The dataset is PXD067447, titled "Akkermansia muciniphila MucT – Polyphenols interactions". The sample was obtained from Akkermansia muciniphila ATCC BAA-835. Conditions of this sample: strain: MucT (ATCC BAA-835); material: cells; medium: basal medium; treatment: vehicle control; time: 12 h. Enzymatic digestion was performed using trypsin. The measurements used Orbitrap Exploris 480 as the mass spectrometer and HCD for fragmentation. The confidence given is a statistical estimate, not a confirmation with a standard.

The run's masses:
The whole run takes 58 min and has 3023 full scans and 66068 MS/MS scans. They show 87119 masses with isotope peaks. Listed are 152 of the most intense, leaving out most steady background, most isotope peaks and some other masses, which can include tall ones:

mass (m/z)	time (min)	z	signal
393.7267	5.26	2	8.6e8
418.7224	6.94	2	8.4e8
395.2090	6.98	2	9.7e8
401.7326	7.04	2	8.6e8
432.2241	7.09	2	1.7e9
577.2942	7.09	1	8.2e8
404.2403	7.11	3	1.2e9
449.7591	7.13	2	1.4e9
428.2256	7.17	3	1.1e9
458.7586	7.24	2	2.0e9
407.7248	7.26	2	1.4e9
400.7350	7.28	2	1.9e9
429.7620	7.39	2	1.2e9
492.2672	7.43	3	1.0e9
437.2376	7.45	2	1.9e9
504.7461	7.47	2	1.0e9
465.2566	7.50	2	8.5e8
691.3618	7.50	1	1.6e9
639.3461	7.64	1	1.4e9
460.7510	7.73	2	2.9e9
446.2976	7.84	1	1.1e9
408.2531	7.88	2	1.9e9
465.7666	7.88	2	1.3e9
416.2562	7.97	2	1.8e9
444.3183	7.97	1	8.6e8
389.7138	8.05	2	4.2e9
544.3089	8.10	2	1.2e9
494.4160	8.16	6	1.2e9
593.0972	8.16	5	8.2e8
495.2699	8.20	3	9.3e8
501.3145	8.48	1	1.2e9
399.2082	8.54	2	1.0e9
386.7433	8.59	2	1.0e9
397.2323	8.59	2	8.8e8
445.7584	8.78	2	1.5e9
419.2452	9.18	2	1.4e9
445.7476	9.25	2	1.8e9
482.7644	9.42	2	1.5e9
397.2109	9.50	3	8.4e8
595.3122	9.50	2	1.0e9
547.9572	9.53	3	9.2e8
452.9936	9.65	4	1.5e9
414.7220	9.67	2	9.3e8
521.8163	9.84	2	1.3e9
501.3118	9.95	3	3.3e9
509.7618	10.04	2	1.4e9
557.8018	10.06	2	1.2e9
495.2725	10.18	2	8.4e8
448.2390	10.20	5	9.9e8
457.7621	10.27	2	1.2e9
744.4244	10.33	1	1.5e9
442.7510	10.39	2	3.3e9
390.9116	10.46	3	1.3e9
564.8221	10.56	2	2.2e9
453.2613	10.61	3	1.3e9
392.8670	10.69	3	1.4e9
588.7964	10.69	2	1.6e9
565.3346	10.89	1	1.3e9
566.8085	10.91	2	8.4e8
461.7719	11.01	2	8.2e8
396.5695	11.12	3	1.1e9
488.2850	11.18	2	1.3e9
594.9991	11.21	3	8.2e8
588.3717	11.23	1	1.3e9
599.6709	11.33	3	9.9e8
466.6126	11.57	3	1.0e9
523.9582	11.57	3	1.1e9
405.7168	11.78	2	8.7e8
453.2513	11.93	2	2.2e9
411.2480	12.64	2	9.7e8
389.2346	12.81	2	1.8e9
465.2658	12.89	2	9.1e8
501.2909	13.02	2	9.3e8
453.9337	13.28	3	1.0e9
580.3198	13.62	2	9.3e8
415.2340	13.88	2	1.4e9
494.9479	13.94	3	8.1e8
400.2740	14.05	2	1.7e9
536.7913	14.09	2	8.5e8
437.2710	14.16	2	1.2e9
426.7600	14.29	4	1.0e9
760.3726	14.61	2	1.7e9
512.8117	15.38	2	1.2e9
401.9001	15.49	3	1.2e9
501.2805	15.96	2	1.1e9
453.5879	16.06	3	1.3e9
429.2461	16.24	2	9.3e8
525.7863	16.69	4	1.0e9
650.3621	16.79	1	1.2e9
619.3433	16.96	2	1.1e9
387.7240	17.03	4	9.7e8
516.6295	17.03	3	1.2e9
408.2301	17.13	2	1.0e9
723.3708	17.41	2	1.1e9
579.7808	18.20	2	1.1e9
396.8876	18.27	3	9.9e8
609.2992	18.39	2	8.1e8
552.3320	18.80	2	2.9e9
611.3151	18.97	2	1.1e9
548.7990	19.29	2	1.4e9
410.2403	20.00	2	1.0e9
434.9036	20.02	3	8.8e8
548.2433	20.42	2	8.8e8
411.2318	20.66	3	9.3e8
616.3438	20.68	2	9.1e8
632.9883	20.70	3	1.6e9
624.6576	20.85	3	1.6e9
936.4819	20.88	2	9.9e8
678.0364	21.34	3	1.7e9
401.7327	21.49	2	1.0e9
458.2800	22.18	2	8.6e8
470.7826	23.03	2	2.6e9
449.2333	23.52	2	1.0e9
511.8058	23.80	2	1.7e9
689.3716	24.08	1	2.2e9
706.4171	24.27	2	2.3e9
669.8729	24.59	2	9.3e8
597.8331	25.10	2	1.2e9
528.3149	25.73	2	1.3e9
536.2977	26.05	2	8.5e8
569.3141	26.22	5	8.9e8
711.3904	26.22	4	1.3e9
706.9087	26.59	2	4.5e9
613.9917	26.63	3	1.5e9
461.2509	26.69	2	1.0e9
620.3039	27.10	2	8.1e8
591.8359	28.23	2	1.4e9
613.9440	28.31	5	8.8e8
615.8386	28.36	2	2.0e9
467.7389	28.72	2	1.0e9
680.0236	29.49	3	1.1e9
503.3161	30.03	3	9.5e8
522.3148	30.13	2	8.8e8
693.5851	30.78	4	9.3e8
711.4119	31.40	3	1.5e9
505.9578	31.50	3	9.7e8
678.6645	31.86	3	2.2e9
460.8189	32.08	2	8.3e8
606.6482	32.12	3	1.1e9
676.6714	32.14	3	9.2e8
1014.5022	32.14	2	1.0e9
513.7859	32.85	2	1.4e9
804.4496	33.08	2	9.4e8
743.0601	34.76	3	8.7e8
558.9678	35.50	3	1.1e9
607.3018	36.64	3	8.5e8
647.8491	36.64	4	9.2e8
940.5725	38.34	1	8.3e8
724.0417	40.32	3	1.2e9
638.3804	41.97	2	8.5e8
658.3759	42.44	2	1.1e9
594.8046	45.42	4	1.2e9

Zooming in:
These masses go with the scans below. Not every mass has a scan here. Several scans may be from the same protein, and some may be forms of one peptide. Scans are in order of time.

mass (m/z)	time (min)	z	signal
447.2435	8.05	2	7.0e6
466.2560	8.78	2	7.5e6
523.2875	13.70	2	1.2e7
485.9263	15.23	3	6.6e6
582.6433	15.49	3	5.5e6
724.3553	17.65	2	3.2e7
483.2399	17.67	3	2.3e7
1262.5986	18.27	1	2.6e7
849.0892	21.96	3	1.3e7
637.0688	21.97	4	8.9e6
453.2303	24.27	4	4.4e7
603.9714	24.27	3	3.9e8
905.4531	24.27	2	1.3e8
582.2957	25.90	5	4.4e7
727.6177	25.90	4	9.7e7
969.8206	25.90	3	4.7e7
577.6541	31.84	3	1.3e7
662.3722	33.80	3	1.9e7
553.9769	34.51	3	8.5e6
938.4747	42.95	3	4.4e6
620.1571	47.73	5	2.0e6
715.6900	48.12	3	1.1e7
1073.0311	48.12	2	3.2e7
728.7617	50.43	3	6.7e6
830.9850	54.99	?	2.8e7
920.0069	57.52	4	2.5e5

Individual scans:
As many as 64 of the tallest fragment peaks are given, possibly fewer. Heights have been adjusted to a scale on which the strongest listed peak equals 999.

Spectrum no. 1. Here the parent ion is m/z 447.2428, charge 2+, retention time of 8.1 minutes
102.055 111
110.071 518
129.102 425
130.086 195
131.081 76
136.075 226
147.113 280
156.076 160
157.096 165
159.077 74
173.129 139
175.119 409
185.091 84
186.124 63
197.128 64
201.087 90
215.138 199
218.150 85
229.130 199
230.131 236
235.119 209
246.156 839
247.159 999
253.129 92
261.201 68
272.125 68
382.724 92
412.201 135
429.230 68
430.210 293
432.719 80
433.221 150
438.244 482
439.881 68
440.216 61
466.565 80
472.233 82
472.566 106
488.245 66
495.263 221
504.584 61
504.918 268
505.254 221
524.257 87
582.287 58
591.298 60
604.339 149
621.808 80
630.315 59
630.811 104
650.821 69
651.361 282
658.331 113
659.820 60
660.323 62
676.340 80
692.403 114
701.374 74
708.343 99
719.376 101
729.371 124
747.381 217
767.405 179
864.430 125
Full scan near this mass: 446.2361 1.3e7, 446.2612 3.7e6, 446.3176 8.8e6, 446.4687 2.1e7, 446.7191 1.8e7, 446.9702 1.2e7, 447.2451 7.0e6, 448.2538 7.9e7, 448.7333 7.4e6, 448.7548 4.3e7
Proposed peptide: ELNRYAK
Estimated confidence: highly likely, 90%
From: Uncharacterized protein (Amuc_1100, B2UR41)
Interpreted peaks: {"a_1": 102.055, "y_1-H2O": 129.102, "y_1-NH3": 130.086, "imm Y": 136.075, "y_1": 147.113, "a_2": 215.138, "y_2": 218.150, "y_6 2+": 382.724, "precursor-H2O 2+": 438.244, "b_4-H2O": 495.263, "internal NRYA": 505.254, "y_5": 651.361, "b_5-H2O": 658.331, "b_5": 676.340, "b_6-H2O": 729.371, "b_6": 747.381}

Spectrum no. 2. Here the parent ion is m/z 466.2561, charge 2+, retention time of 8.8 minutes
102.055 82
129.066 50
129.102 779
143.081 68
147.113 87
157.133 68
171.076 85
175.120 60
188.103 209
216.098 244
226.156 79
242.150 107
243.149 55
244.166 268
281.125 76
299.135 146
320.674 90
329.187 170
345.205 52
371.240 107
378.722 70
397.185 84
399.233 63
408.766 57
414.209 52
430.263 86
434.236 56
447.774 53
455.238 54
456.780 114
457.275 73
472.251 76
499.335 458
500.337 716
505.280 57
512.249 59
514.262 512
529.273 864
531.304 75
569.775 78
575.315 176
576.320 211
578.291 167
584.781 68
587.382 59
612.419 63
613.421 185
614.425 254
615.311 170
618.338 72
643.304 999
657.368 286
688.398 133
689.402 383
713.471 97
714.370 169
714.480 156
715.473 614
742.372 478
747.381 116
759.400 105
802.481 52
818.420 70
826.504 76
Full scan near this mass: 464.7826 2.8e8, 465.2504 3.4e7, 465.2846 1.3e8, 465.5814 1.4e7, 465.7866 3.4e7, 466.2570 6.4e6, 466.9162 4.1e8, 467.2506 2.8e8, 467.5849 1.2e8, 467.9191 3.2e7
Proposed peptide: LAESPMKR
Estimated confidence: highly likely, 90%
From: Ribonuclease PH (rph, B2UNC2)
Interpreted peaks: {"imm E": 102.055, "a_2": 157.133, "y_1": 175.120, "y_4": 531.304, "y_5": 618.338, "y_6": 747.381, "y_7": 818.420}
Apparently also in the isolation window: RLEDEVKGGGNPK, 3+, precursor 466.92. Ions: y_1 147.113, y_2 244.166, b_3 399.233, y_5 472.251, b_4 514.262, y_6 529.273, b_5 643.304, y_7 657.368, b_6 742.372

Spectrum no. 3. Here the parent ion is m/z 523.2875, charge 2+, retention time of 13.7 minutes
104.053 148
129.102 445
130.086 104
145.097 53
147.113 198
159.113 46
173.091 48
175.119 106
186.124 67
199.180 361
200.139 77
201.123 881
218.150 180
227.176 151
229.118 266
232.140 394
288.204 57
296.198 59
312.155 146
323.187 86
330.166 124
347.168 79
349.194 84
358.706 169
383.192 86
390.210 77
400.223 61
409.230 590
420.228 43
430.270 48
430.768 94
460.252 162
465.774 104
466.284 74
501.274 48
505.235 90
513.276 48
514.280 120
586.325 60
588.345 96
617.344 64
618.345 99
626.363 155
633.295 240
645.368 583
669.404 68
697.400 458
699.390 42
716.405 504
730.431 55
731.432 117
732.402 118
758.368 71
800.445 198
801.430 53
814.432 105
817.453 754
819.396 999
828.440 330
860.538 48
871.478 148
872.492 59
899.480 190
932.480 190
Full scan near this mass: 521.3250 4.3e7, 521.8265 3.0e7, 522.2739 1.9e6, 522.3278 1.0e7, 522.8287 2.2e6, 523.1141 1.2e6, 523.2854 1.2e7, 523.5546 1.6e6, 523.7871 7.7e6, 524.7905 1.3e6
Proposed peptide: DITAGKLDGR
Estimated confidence: almost certain, 99%
From: Ribonuclease PH (rph, B2UNC2)
Interpreted peaks: {"internal TA-CO": 145.097, "internal TA": 173.091, "y_1": 175.119, "internal GK": 186.124, "a_2": 201.123, "b_2": 229.118, "y_2": 232.140, "b_3-H2O": 312.155, "y_6 2+": 323.187, "b_3": 330.166, "y_3": 347.168, "y_7 2+": 358.706, "b_4-H2O": 383.192, "y_8-H2O 2+": 400.223, "y_8 2+": 409.230, "y_4": 460.252, "y_9 2+": 465.774, "precursor-H2O 2+": 514.280, "b_6": 586.325, "y_5": 588.345, "y_6": 645.368, "y_7": 716.405, "b_8": 814.432, "y_8": 817.453}
Apparently also in the isolation window: ARDVALAMAK, 2+, precursor 523.29. Ions: y_1 147.113, y_2 218.150, y_4 420.228, b_5 513.276, b_6 626.363, b_7 697.400, b_8 828.440, b_9 899.480

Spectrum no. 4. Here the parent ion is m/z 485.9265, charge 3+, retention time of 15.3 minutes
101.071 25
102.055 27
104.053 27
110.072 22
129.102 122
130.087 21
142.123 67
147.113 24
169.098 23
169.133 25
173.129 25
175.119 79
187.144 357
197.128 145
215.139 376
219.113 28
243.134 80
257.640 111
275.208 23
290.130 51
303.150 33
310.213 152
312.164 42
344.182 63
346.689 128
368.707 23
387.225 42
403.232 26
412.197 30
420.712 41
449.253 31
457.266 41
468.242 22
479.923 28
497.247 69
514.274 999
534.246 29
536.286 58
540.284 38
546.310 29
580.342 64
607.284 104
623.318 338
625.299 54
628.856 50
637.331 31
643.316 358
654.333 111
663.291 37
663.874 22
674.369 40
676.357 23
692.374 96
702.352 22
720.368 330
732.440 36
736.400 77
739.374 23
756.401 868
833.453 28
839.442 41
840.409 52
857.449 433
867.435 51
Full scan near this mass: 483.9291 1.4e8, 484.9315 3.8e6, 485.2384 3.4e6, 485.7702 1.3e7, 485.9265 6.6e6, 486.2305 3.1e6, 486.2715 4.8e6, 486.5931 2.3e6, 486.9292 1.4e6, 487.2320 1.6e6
Proposed peptide: TFRDSLISSC[Propionamide]KK
Estimated confidence: highly likely, 90%
From: Uncharacterized protein (Amuc_1100, B2UR41)
Interpreted peaks: {"y_1-H2O": 129.102, "y_1-NH3": 130.087, "y_1": 147.113, "y_2": 275.208, "y_5 2+": 312.164, "y_6 2+": 368.707, "y_3": 449.253, "precursor-H2O 3+": 479.923, "y_4": 536.286, "b_5": 607.284, "y_5": 623.318, "a_6": 692.374, "b_6-H2O": 702.352, "b_6": 720.368, "y_6": 736.400, "b_7": 833.453}

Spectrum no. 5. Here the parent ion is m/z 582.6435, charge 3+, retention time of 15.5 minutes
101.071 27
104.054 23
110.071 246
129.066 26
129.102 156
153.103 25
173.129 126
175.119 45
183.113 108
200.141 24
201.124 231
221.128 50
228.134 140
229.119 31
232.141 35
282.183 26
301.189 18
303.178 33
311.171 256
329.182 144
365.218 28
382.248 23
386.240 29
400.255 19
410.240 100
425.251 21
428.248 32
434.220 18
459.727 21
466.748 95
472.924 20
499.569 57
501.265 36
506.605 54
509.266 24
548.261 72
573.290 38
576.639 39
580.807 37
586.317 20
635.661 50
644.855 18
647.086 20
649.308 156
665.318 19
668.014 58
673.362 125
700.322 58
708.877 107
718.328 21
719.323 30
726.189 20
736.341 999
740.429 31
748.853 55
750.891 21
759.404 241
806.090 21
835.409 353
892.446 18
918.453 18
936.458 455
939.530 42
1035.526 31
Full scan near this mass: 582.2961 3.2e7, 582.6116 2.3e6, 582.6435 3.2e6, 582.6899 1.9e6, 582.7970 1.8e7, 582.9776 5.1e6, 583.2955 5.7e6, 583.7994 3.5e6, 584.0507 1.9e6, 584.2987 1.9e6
Compared with scan 3, this peptide measures about 700.35 Da heavier. Shared peaks include that scan's b_2, b_6 and y_1. Shifted by that mass, divided by the ion's charge: that scan's y_6 2+ to 673.362 (y_12 2+ here), y_7 2+ to 708.877 (y_13 2+ here), y_8 2+ to 759.404 (y_14 2+ here).
Proposed peptide: DITAGKLDGRSSEIQR
Estimated confidence: almost certain, 99%
From: Ribonuclease PH (rph, B2UNC2)
Interpreted peaks: {"imm Q": 101.071, "y_1": 175.119, "a_2": 201.124, "b_2": 229.119, "y_2": 303.178, "y_8 2+": 466.748, "y_13 3+": 472.924, "y_14 3+": 506.605, "precursor-H2O 3+": 576.639, "y_10 2+": 580.807, "b_6": 586.317, "y_11 2+": 644.855, "y_12 2+": 673.362, "y_13 2+": 708.877, "y_14-NH3 2+": 750.891, "y_14 2+": 759.404}
Apparently also in the isolation window: GAVTVSTNMAGR, 2+, precursor 582.29. Ions: b_2 129.066, b_3 228.134, y_2 232.141, b_4 329.182, b_5 428.248, y_4 434.220, y_5 548.261, y_6 649.308, y_7 736.341, y_8 835.409, y_9 936.458, y_10 1035.526

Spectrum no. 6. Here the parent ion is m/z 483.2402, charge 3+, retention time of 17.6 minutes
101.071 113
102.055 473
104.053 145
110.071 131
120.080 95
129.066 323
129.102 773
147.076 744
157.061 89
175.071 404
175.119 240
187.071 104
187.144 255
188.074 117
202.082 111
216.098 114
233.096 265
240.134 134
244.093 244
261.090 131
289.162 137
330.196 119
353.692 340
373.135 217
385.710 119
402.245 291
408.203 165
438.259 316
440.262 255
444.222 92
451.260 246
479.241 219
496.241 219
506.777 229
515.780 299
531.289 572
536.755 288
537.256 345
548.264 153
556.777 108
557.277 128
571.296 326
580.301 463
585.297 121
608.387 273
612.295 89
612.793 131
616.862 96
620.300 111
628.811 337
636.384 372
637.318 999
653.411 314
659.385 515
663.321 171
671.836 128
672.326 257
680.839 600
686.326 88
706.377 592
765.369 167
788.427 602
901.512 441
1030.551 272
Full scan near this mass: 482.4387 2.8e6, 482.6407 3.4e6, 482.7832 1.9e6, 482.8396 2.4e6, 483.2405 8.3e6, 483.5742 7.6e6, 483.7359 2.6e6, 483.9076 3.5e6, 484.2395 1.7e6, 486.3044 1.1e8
Proposed peptide: SSNEELEKELNR
Estimated confidence: almost certain, 99%
From: Uncharacterized protein (Amuc_1100, B2UR41)
Interpreted peaks: {"imm E": 102.055, "a_2": 147.076, "b_2-H2O": 157.061, "b_2": 175.071, "y_1": 175.119, "internal SN": 202.082, "internal NE-CO": 216.098, "internal NE": 244.093, "y_2": 289.162, "y_5 2+": 330.196, "internal NEE": 373.135, "y_6-H2O 2+": 385.710, "y_3": 402.245, "y_7 2+": 451.260, "y_8-H2O 2+": 506.777, "y_8 2+": 515.780, "y_4": 531.289, "y_9-H2O 2+": 571.296, "y_9 2+": 580.301, "y_10-NH3 2+": 628.811, "y_10 2+": 637.318, "y_5": 659.385, "y_11-H2O 2+": 671.836, "y_11-NH3 2+": 672.326, "y_11 2+": 680.839, "y_6": 788.427, "y_7": 901.512, "y_8": 1030.551}

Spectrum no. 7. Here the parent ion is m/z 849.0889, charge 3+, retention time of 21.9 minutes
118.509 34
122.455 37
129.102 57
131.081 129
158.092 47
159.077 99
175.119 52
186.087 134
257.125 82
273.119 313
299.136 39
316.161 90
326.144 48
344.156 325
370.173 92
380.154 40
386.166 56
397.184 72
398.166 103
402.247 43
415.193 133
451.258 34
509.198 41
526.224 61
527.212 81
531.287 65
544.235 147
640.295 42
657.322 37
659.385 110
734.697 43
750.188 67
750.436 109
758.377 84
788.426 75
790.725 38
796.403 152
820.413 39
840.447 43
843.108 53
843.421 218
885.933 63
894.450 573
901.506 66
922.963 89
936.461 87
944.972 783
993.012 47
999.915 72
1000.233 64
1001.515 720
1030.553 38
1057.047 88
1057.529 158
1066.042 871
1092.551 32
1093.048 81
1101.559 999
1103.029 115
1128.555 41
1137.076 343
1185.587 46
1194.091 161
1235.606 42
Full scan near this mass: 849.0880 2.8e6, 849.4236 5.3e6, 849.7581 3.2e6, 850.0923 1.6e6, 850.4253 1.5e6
Compared with scan 6, the neutral mass is about 1097.55 Da heavier. Shared peaks include scan 6's y_1, y_3, y_4, y_5, y_6, y_7, y_7 2+ and y_8.
Proposed peptide: SANAAEITPSRSSNEELEKELNR
Estimated confidence: almost certain, 99%
From: Uncharacterized protein (Amuc_1100, B2UR41)
Interpreted peaks: {"a_2": 131.081, "y_1-NH3": 158.092, "b_2": 159.077, "y_1": 175.119, "internal AN": 186.087, "internal ANA": 257.125, "b_3": 273.119, "a_4": 316.161, "b_4-H2O": 326.144, "b_4": 344.156, "internal NAAE": 386.166, "b_5-H2O": 397.184, "b_5-NH3": 398.166, "y_3": 402.247, "b_5": 415.193, "y_7 2+": 451.258, "b_6-H2O": 526.224, "b_6-NH3": 527.212, "y_4": 531.287, "b_6": 544.235, "b_7-NH3": 640.295, "b_7": 657.322, "y_5": 659.385, "b_8": 758.377, "y_6": 788.426, "y_21 3+": 796.403, "precursor-NH3 3+": 843.421, "y_15-NH3 2+": 885.933, "y_15 2+": 894.450, "y_7": 901.506, "y_16-NH3 2+": 936.461, "y_16 2+": 944.972, "y_17-NH3 2+": 993.012, "y_17 2+": 1001.515, "y_8": 1030.553, "y_18-NH3 2+": 1057.529, "y_18 2+": 1066.042, "y_19-H2O 2+": 1092.551, "y_19-NH3 2+": 1093.048, "y_19 2+": 1101.559, "y_20-NH3 2+": 1128.555, "y_20 2+": 1137.076, "b_12": 1185.587, "y_21 2+": 1194.091}

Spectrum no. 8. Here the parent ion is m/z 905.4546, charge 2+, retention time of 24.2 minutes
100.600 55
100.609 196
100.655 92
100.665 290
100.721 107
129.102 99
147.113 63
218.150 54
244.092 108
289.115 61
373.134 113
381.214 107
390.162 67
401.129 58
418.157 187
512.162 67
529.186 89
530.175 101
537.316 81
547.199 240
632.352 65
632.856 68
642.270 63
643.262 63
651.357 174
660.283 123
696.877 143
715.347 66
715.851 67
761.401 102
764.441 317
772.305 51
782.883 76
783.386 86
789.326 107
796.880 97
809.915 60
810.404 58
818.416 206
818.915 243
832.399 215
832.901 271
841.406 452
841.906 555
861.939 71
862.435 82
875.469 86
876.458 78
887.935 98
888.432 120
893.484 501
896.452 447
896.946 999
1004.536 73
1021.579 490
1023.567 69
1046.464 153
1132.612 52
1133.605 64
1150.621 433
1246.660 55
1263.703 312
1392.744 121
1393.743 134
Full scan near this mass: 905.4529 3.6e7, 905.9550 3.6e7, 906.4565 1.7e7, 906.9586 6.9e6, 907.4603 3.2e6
Relative to scan 6, the neutral mass is about 362.20 Da heavier. Moved by the same mass: that scan's y_1 to 537.316 (y_4 here), y_2 to 651.357 (y_5 here), y_3 to 764.441 (y_6 here), y_4 to 893.484 (y_7 here), y_5 to 1021.579 (y_8 here).
Proposed peptide: SSNEELEKELNRYAK
Estimated confidence: almost certain, 99%
From: Uncharacterized protein (Amuc_1100, B2UR41)
Interpreted peaks: {"y_1-H2O": 129.102, "y_1": 147.113, "y_2": 218.150, "internal NE": 244.092, "b_3": 289.115, "internal NEE": 373.134, "y_3": 381.214, "a_4": 390.162, "b_4-NH3": 401.129, "b_4": 418.157, "b_5-H2O": 529.186, "b_5-NH3": 530.175, "y_4": 537.316, "b_5": 547.199, "y_10 2+": 632.352, "y_10 2+ isotope": 632.856, "b_6-H2O": 642.270, "b_6-NH3": 643.262, "y_5": 651.357, "b_6": 660.283, "y_11 2+": 696.877, "b_12 2+": 715.347, "b_12 2+ isotope": 715.851, "y_12 2+": 761.401, "y_6": 764.441, "b_7-NH3": 772.305, "b_7": 789.326, "b_13 2+": 796.880, "y_13-NH3 2+": 809.915, "y_13 2+": 818.416, "y_13 2+ isotope": 818.915, "b_14 2+": 832.399, "b_14 2+ isotope": 832.901, "y_14 2+": 861.939, "y_14 2+ isotope": 862.435, "y_7-H2O": 875.469, "y_7-NH3": 876.458, "y_7": 893.484, "precursor-H2O 2+": 896.452, "precursor-NH3 2+": 896.946, "y_8": 1021.579, "b_9": 1046.464, "y_9-H2O": 1132.612, "y_9": 1150.621, "y_10": 1263.703, "y_11": 1392.744, "y_11 isotope": 1393.743}

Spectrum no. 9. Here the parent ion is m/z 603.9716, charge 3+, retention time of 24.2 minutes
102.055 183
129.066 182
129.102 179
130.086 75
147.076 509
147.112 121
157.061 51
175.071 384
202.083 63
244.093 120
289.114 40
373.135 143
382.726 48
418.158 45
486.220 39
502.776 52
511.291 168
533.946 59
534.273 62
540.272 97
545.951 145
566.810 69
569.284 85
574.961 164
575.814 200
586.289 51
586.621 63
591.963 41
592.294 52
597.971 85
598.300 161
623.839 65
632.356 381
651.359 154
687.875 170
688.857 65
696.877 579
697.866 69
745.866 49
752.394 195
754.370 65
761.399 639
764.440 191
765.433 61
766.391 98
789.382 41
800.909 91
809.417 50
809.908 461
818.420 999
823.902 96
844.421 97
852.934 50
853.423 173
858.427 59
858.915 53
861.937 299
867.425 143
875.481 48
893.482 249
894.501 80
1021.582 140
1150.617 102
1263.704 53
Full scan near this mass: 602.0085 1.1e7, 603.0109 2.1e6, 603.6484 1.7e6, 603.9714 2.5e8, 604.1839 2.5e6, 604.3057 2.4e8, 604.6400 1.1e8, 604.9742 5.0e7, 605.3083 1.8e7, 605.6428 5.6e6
Same neutral mass as scan 8, in a different charge state and at about the same time. Recurring here: that scan's y_8, y_9, y_10, y_10 2+, y_11 2+, y_12 2+, y_13 2+ and y_14 2+.
Proposed peptide: SSNEELEKELNRYAK
Estimated confidence: almost certain, 99%
From: Uncharacterized protein (Amuc_1100, B2UR41)
Interpreted peaks: {"imm E": 102.055, "y_1-H2O": 129.102, "y_1-NH3": 130.086, "a_2": 147.076, "y_1": 147.112, "b_2-H2O": 157.061, "b_2": 175.071, "internal SN": 202.083, "internal NE": 244.093, "b_3": 289.114, "internal NEE": 373.135, "y_6 2+": 382.726, "b_4": 418.158, "internal NEEL": 486.220, "y_8-NH3 2+": 502.776, "y_8 2+": 511.291, "y_13 3+": 545.951, "y_9-H2O 2+": 566.810, "y_14 3+": 574.961, "y_9 2+": 575.814, "precursor-H2O 3+": 597.971, "precursor-NH3 3+": 598.300, "y_10-NH3 2+": 623.839, "y_10 2+": 632.356, "y_5": 651.359, "y_11-H2O 2+": 687.875, "y_11 2+": 696.877, "y_12-H2O 2+": 752.394, "y_12 2+": 761.399, "y_6": 764.440, "y_13-H2O 2+": 809.417, "y_13-NH3 2+": 809.908, "y_13 2+": 818.420, "y_14-H2O 2+": 852.934, "y_14-NH3 2+": 853.423, "y_14 2+": 861.937, "y_7-H2O": 875.481, "y_7": 893.482, "y_8": 1021.582, "y_9": 1150.617, "y_10": 1263.704}

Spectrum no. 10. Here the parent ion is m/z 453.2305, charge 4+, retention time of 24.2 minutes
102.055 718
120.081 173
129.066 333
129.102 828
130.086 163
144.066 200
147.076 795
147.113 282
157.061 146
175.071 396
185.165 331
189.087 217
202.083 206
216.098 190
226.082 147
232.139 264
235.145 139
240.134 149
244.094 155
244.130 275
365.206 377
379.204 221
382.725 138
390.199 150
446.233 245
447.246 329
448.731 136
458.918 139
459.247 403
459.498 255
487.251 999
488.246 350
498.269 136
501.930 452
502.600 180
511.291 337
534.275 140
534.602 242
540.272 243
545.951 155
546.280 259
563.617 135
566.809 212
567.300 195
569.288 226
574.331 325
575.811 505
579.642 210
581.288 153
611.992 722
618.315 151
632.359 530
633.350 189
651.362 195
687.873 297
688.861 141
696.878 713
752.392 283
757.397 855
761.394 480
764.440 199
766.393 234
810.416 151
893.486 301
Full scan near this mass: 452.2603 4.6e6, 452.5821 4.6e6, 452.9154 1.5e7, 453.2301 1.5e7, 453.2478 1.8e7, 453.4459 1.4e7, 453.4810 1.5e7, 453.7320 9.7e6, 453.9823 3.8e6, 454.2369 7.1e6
Same neutral mass as scan 9, at another charge and at about the same time. The peaks in common include that scan's y_6 2+, y_7, y_8 2+, y_9 2+, y_10 2+, y_11 2+, y_12 2+ and y_13 3+.
Proposed peptide: SSNEELEKELNRYAK
Estimated confidence: almost certain, 99%
From: Uncharacterized protein (Amuc_1100, B2UR41)
Interpreted peaks: {"imm E": 102.055, "y_1-H2O": 129.102, "y_1-NH3": 130.086, "a_2": 147.076, "y_1": 147.113, "b_2-H2O": 157.061, "b_2": 175.071, "y_6 2+": 382.725, "y_7 2+": 447.246, "precursor-H2O 4+": 448.731, "y_8 2+": 511.291, "y_13 3+": 545.951, "y_13 3+ isotope": 546.280, "y_9-H2O 2+": 566.809, "y_9-NH3 2+": 567.300, "y_9 2+": 575.811, "y_10 2+": 632.359, "y_5": 651.362, "y_11-H2O 2+": 687.873, "y_11 2+": 696.878, "y_12-H2O 2+": 752.392, "y_12 2+": 761.394, "y_6": 764.440, "y_7": 893.486}

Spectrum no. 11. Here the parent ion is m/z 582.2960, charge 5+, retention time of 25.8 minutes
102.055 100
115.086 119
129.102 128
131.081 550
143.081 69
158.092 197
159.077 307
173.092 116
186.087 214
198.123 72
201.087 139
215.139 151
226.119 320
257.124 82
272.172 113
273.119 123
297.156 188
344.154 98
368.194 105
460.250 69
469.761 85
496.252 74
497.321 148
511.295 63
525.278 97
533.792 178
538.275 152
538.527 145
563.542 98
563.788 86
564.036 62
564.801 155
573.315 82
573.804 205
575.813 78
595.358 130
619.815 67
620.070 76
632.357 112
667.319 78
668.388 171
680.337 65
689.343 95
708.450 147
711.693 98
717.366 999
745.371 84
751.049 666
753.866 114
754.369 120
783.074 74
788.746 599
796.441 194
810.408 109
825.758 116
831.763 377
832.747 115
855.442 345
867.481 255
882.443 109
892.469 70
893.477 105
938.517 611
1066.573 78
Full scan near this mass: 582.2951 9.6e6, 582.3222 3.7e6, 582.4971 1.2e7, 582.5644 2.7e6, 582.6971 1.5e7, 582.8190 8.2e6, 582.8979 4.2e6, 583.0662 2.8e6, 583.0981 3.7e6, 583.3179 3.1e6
Relative to scan 7, the neutral mass is about 362.20 Da heavier. Recurring here: that scan's b_2, b_3 and b_4. Moved by the same mass, divided by the ion's charge: scan 7's y_4 to 893.477 (y_7 here), y_7 2+ to 632.357 (y_10 2+ here).
Proposed peptide: SANAAEITPSRSSNEELEKELNRYAK
Estimated confidence: highly likely, 90%
From: Uncharacterized protein (Amuc_1100, B2UR41)
Interpreted peaks: {"imm E": 102.055, "y_1-H2O": 129.102, "a_2": 131.081, "b_2": 159.077, "internal ANA": 257.124, "b_3": 273.119, "b_4": 344.154, "y_8 2+": 511.295, "y_9 2+": 575.813, "y_10 2+": 632.357, "y_18 3+": 717.366, "y_19 3+": 751.049, "y_20 3+": 788.746, "y_21 3+": 831.763, "y_22 3+": 855.442, "y_7": 893.477}

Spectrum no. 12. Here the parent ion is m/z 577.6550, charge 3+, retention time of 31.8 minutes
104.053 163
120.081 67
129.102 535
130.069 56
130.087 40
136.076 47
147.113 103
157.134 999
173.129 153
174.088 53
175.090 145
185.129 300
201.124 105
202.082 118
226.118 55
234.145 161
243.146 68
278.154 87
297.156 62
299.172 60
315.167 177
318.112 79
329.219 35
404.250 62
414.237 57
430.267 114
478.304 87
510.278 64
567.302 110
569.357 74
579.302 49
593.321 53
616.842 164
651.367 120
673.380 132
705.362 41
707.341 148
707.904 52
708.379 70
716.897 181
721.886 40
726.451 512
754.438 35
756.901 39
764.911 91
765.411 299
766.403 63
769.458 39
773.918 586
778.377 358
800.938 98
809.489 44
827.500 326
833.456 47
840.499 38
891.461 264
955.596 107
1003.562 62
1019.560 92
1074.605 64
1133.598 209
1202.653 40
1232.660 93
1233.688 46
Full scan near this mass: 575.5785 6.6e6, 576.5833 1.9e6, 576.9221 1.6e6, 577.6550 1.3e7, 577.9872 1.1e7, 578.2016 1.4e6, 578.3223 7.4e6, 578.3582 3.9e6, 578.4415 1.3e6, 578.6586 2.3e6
Proposed peptide: AINSLVNKLAEC[Propionamide]GLSK
Estimated confidence: more likely than not, 75%
From: Uncharacterized protein (Amuc_1100, B2UR41), if the peptide is right
Interpreted peaks: {"y_1-H2O": 129.102, "y_1-NH3": 130.087, "y_1": 147.113, "a_2": 157.134, "internal SL-CO": 173.129, "internal NS-CO": 174.088, "b_2": 185.129, "internal SL": 201.124, "internal NS": 202.082, "y_2": 234.145, "internal NK": 243.146, "internal INS-H2O": 297.156, "b_3": 299.172, "internal INS": 315.167, "y_3-H2O": 329.219, "y_4": 404.250, "internal NSLV": 414.237, "y_9 2+": 510.278, "y_10 2+": 567.302, "y_11 2+": 616.842, "y_12 2+": 673.380, "y_6": 707.341, "y_13-NH3 2+": 708.379, "y_13 2+": 716.897, "y_14-H2O 2+": 764.911, "y_14-NH3 2+": 765.411, "y_14 2+": 773.918, "y_7": 778.377, "b_8": 840.499, "y_8": 891.461, "y_9": 1019.560, "y_10": 1133.598, "y_11": 1232.660}

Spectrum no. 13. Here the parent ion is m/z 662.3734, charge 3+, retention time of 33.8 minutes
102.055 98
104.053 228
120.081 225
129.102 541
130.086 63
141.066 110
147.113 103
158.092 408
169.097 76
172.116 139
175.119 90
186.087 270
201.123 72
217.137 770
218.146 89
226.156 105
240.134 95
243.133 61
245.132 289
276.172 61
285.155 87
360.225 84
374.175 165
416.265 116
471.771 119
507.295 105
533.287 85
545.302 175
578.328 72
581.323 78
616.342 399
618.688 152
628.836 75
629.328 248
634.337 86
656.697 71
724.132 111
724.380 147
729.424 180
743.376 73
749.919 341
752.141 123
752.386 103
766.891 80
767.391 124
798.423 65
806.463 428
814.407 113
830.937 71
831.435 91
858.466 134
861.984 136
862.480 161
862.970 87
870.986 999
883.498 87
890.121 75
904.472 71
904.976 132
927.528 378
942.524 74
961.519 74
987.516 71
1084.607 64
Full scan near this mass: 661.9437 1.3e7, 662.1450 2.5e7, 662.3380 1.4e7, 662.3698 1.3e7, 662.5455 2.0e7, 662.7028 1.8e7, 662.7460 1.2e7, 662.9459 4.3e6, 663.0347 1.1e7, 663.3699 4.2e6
Proposed peptide: MLELGRKGLEEIAELQR
Estimated confidence: highly likely, 90%
From: Ribonuclease PH (rph, B2UNC2)
Interpreted peaks: {"imm E": 102.055, "imm M": 104.053, "y_1-NH3": 158.092, "y_1": 175.119, "a_2": 217.137, "internal LE": 243.133, "b_2": 245.132, "b_3": 374.175, "y_3": 416.265, "y_4": 545.302, "y_5": 616.342, "y_16 3+": 618.688, "b_11 2+": 628.836, "precursor-NH3 3+": 656.697, "y_6": 729.424, "y_13 2+": 749.919, "y_14 2+": 806.463, "y_7": 858.466, "y_15-H2O 2+": 861.984, "y_15-NH3 2+": 862.480, "y_15 2+": 870.986, "y_16 2+": 927.528, "y_8": 987.516}

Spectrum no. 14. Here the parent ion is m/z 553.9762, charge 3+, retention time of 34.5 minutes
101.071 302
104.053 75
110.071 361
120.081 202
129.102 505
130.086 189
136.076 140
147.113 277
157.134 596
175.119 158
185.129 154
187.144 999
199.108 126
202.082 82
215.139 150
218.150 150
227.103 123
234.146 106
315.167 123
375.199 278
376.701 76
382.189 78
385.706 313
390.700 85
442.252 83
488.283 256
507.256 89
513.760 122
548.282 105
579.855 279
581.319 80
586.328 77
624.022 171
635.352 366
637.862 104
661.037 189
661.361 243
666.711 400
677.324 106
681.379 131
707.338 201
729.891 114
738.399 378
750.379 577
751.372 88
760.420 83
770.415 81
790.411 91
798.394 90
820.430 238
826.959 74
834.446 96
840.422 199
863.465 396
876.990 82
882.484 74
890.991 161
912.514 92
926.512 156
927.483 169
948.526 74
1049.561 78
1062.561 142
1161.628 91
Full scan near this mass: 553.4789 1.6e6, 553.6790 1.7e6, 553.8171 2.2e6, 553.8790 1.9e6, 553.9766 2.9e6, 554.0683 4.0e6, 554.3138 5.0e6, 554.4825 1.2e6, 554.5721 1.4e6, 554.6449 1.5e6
Proposed peptide: AINSLVNKLAECGLSK
Estimated confidence: almost certain, 99%
From: Uncharacterized protein (Amuc_1100, B2UR41)
Interpreted peaks: {"y_1-H2O": 129.102, "y_1-NH3": 130.086, "y_1": 147.113, "a_2": 157.134, "b_2": 185.129, "y_2": 234.146, "internal INS": 315.167, "y_5": 507.256, "y_11 2+": 581.319, "y_12 2+": 637.862, "y_13 2+": 681.379, "y_7": 707.338, "y_14-NH3 2+": 729.891, "y_14 2+": 738.399, "y_8": 820.430, "y_9": 948.526, "y_10": 1062.561, "y_11": 1161.628}

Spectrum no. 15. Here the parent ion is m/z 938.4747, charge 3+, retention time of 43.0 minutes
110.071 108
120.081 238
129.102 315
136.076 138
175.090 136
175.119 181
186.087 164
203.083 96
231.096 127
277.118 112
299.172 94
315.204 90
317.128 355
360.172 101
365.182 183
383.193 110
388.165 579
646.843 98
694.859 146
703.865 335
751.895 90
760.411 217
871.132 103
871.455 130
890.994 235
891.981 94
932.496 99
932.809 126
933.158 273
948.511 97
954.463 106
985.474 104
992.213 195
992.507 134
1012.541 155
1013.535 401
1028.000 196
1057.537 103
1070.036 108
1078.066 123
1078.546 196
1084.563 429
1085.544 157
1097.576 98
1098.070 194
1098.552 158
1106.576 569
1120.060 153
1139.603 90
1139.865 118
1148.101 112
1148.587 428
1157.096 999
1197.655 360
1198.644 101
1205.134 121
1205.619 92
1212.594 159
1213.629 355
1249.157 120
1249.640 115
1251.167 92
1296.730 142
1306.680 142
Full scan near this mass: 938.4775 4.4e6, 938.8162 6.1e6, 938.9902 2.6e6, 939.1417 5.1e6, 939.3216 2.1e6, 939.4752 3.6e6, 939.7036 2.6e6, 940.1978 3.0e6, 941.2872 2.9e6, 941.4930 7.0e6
Proposed peptide: AMNAITGMQDYLFTVNSIRIRNER
Estimated confidence: highly likely, 90%
From: Uncharacterized protein (Amuc_1100, B2UR41)
Interpreted peaks: {"imm F": 120.081, "imm Y": 136.076, "a_2": 175.090, "y_1": 175.119, "internal NA": 186.087, "b_2": 203.083, "internal NAI": 299.172, "b_3": 317.128, "a_4": 360.172, "b_4": 388.165, "y_14 2+": 890.994, "precursor-NH3 3+": 932.809, "y_15 2+": 948.511, "y_16 2+": 1012.541, "y_17 2+": 1078.066, "y_18-H2O 2+": 1097.576, "y_18-H2O 2+ isotope": 1098.070, "y_18 2+": 1106.576, "y_19-NH3 2+": 1148.587, "y_19 2+": 1157.096, "y_20-NH3 2+": 1205.134, "y_20 2+": 1213.629, "y_21 2+": 1249.157}
Apparently also in the isolation window: QFEFIRGPVFANIVLADEINRAPAK, 3+, precursor 939.19. Ions: y_3 315.204, y_9 1013.535, y_11 1197.655, y_12 1296.730

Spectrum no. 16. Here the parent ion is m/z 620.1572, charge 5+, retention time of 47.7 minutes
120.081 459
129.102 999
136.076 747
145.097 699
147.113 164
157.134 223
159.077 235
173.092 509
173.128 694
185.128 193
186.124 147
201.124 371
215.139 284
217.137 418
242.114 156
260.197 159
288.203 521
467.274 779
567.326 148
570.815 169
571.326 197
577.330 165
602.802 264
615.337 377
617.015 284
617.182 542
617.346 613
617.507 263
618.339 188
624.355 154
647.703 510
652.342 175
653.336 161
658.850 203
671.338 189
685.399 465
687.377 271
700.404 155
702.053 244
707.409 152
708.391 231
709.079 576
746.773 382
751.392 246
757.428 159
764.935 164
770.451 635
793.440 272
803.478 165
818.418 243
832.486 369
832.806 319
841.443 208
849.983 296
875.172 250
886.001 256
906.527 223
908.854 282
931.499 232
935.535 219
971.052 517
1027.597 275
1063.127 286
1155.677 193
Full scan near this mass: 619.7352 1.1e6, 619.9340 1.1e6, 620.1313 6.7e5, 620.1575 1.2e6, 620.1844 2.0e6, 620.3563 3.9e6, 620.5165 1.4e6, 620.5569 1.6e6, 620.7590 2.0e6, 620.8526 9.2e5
Proposed peptide: TASITGASVALAIAVNKLVAEGKLAESPMKR
Estimated confidence: almost certain, 99%
From: Ribonuclease PH (rph, B2UNC2)
Interpreted peaks: {"a_2": 145.097, "b_2": 173.092, "b_3-H2O": 242.114, "y_5": 618.339, "y_18 3+": 647.703, "y_12 2+": 658.850, "b_8-H2O": 671.338, "y_19 3+": 685.399, "y_13 2+": 708.391, "y_20 3+": 709.079, "y_21 3+": 746.773, "y_14 2+": 764.935, "y_22 3+": 770.451, "y_23 3+": 803.478, "y_7": 818.418, "y_24 3+": 832.486, "b_10-H2O": 841.443, "y_26 3+": 875.172, "y_16 2+": 886.001, "y_27 3+": 908.854, "y_8": 931.499, "y_17 2+": 935.535, "y_18 2+": 971.052, "y_19 2+": 1027.597}

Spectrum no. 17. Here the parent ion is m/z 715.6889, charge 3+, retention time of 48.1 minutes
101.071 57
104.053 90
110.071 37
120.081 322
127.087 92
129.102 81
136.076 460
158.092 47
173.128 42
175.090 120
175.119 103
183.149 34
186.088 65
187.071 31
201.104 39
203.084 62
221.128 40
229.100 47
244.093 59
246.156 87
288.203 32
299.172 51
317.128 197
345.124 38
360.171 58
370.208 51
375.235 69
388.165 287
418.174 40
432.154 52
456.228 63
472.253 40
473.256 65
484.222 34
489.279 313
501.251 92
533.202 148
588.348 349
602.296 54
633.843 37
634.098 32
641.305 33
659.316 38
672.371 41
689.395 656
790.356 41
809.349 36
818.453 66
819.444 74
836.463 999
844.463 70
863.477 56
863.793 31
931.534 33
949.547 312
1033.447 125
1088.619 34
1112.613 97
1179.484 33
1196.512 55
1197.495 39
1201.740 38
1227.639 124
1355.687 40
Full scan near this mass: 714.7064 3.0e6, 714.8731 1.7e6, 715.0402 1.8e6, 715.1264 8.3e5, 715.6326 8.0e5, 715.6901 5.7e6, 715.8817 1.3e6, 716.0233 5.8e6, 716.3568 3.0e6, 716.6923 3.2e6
Against scan 15, the neutral mass is about 668.36 Da lighter. The peaks in common include scan 15's b_2, b_3, b_4 and y_1.
Proposed peptide: AMNAITGMQDYLFTVNSIR
Estimated confidence: almost certain, 99%
From: Uncharacterized protein (Amuc_1100, B2UR41)
Interpreted peaks: {"imm Q": 101.071, "imm M": 104.053, "imm F": 120.081, "imm Y": 136.076, "y_1-NH3": 158.092, "a_2": 175.090, "y_1": 175.119, "internal NA": 186.088, "b_2": 203.084, "internal QD": 244.093, "y_2": 288.203, "internal NAI": 299.172, "b_3": 317.128, "a_4": 360.171, "y_3": 375.235, "b_4": 388.165, "internal TGMQ": 418.174, "internal GMQD": 432.154, "y_4-NH3": 472.253, "a_5": 473.256, "b_5-NH3": 484.222, "y_4": 489.279, "b_5": 501.251, "y_5": 588.348, "b_6": 602.296, "b_7-H2O": 641.305, "b_7": 659.316, "y_6-NH3": 672.371, "y_6": 689.395, "b_8": 790.356, "y_7-H2O": 818.453, "y_7-NH3": 819.444, "y_7": 836.463, "y_8-H2O": 931.534, "y_8": 949.547, "b_10": 1033.447, "y_9": 1112.613, "b_11-NH3": 1179.484, "b_11": 1196.512, "y_10": 1227.639, "y_11": 1355.687}

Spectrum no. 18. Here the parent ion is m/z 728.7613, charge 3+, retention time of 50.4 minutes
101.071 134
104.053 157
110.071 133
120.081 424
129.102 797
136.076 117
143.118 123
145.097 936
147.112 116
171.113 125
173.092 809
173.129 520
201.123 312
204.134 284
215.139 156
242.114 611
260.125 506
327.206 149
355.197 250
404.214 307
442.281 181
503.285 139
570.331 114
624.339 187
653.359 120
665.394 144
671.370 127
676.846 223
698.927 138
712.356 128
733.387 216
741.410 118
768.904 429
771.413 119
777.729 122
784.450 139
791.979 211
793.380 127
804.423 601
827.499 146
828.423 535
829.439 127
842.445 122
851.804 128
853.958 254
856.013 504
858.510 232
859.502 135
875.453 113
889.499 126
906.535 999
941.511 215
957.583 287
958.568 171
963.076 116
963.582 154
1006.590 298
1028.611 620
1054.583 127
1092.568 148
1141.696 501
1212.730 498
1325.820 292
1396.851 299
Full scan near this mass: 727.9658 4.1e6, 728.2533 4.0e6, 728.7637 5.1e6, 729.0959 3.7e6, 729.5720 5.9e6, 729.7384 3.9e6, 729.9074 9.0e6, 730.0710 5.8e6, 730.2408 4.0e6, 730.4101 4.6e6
Proposed peptide: TASITGASVALAIAVNKLVAEGK
Estimated confidence: almost certain, 99%
From: Ribonuclease PH (rph, B2UNC2)
Interpreted peaks: {"y_1-H2O": 129.102, "internal VA-CO": 143.118, "a_2": 145.097, "y_1": 147.112, "internal VA": 171.113, "b_2": 173.092, "internal SI-CO": 173.129, "internal SI": 201.123, "y_2": 204.134, "internal IT": 215.139, "b_3-H2O": 242.114, "b_3": 260.125, "b_4-H2O": 355.197, "y_4": 404.214, "y_5": 503.285, "y_14 2+": 698.927, "y_16 2+": 791.979, "y_17 2+": 827.499, "y_18 2+": 856.013, "y_8": 858.510, "y_19 2+": 906.535, "y_9": 957.583, "y_20 2+": 963.076, "y_20 2+ isotope": 963.582, "y_21 2+": 1006.590, "y_10": 1028.611, "y_11": 1141.696, "y_12": 1212.730, "y_13": 1325.820, "y_14": 1396.851}

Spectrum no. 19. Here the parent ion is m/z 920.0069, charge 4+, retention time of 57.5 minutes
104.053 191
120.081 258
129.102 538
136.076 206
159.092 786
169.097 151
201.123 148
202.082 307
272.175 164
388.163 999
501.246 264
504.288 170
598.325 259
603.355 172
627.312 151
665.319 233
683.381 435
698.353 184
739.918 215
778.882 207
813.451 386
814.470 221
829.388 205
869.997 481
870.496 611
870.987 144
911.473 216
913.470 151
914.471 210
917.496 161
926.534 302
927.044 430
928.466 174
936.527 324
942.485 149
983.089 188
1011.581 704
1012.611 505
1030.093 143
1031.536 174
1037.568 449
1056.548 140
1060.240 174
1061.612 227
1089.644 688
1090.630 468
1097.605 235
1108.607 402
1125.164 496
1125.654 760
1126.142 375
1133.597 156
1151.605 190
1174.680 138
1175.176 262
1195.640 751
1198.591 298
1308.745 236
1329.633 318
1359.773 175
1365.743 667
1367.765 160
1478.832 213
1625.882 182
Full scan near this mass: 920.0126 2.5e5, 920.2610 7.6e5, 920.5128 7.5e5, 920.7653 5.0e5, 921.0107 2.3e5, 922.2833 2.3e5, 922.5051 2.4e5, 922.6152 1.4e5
Proposed peptide: SNWITDNKPAAMVAGVGLLLFLGLSATGYIVNSKR
Estimated confidence: almost certain, 99%
From: Uncharacterized protein (Amuc_1100, B2UR41)
Interpreted peaks: {"imm M": 104.053, "imm F": 120.081, "imm Y": 136.076, "imm W": 159.092, "internal PA": 169.097, "internal LS": 201.123, "b_2": 202.082, "b_3": 388.163, "b_4": 501.246, "y_4": 504.288, "y_11 2+": 598.325, "y_5": 603.355, "b_12 2+": 665.319, "y_13 2+": 683.381, "y_14 2+": 739.918, "b_15 2+": 778.882, "y_15 2+": 813.451, "y_16 2+": 869.997, "y_16 2+ isotope": 870.496, "b_18 2+": 913.470, "y_17 2+": 926.534, "y_8": 936.527, "y_18 2+": 983.089, "y_19 2+": 1011.581, "y_9": 1037.568, "y_21 2+": 1089.644, "y_10": 1108.607, "y_22 2+": 1125.164, "y_23 2+": 1174.680, "y_23 2+ isotope": 1175.176, "y_11": 1195.640, "b_11": 1198.591, "y_12": 1308.745, "b_12": 1329.633, "y_27 2+": 1359.773, "y_13": 1365.743, "y_14": 1478.832, "y_15": 1625.882}

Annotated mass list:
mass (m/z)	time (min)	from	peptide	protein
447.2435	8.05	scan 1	ELNRYAK	Uncharacterized protein (B2UR41)
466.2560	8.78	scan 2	LAESPMKR	rph
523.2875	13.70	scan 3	DITAGKLDGR	rph
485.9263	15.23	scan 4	TFRDSLISSC[Propionamide]KK	Uncharacterized protein (B2UR41)
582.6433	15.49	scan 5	DITAGKLDGRSSEIQR	rph
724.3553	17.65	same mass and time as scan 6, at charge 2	SSNEELEKELNR	Uncharacterized protein (B2UR41)
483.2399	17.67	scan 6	SSNEELEKELNR	Uncharacterized protein (B2UR41)
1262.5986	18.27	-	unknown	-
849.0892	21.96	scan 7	SANAAEITPSRSSNEELEKELNR	Uncharacterized protein (B2UR41)
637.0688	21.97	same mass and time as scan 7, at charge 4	SANAAEITPSRSSNEELEKELNR	Uncharacterized protein (B2UR41)
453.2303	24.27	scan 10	SSNEELEKELNRYAK	Uncharacterized protein (B2UR41)
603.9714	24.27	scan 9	SSNEELEKELNRYAK	Uncharacterized protein (B2UR41)
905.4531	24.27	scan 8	SSNEELEKELNRYAK	Uncharacterized protein (B2UR41)
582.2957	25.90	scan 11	SANAAEITPSRSSNEELEKELNRYAK	Uncharacterized protein (B2UR41)
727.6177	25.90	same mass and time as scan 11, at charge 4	SANAAEITPSRSSNEELEKELNRYAK	Uncharacterized protein (B2UR41)
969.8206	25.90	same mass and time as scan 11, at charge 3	SANAAEITPSRSSNEELEKELNRYAK	Uncharacterized protein (B2UR41)
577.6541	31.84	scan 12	AINSLVNKLAEC[Propionamide]GLSK (uncertain)	Uncharacterized protein (B2UR41), if the peptide is right
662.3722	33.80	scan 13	MLELGRKGLEEIAELQR	rph
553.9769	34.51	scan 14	AINSLVNKLAECGLSK	Uncharacterized protein (B2UR41)
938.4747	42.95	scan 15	AMNAITGMQDYLFTVNSIRIRNER	Uncharacterized protein (B2UR41)
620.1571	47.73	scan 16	TASITGASVALAIAVNKLVAEGKLAESPMKR	rph
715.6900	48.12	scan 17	AMNAITGMQDYLFTVNSIR	Uncharacterized protein (B2UR41)
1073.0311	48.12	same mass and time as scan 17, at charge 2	AMNAITGMQDYLFTVNSIR	Uncharacterized protein (B2UR41)
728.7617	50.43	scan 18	TASITGASVALAIAVNKLVAEGK	rph
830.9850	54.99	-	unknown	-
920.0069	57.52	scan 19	SNWITDNKPAAMVAGVGLLLFLGLSATGYIVNSKR	Uncharacterized protein (B2UR41)

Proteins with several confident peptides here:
- Scans 1, 4, 6, 7, 8, 9, 10, 11, 14, 15, 17 and 19: 10 peptides of Uncharacterized protein (Amuc_1100, B2UR41). These scans cover residues 2-36, 52-77, 109-120, 156-171 and 219-242 of its 317 residues. Scan 12 may belong here too.
- Scans 2, 3, 5, 13, 16 and 18: 6 peptides of Ribonuclease PH (rph, B2UNC2). These scans cover residues 89-104, 139-169 and 229-245 of its 270 residues.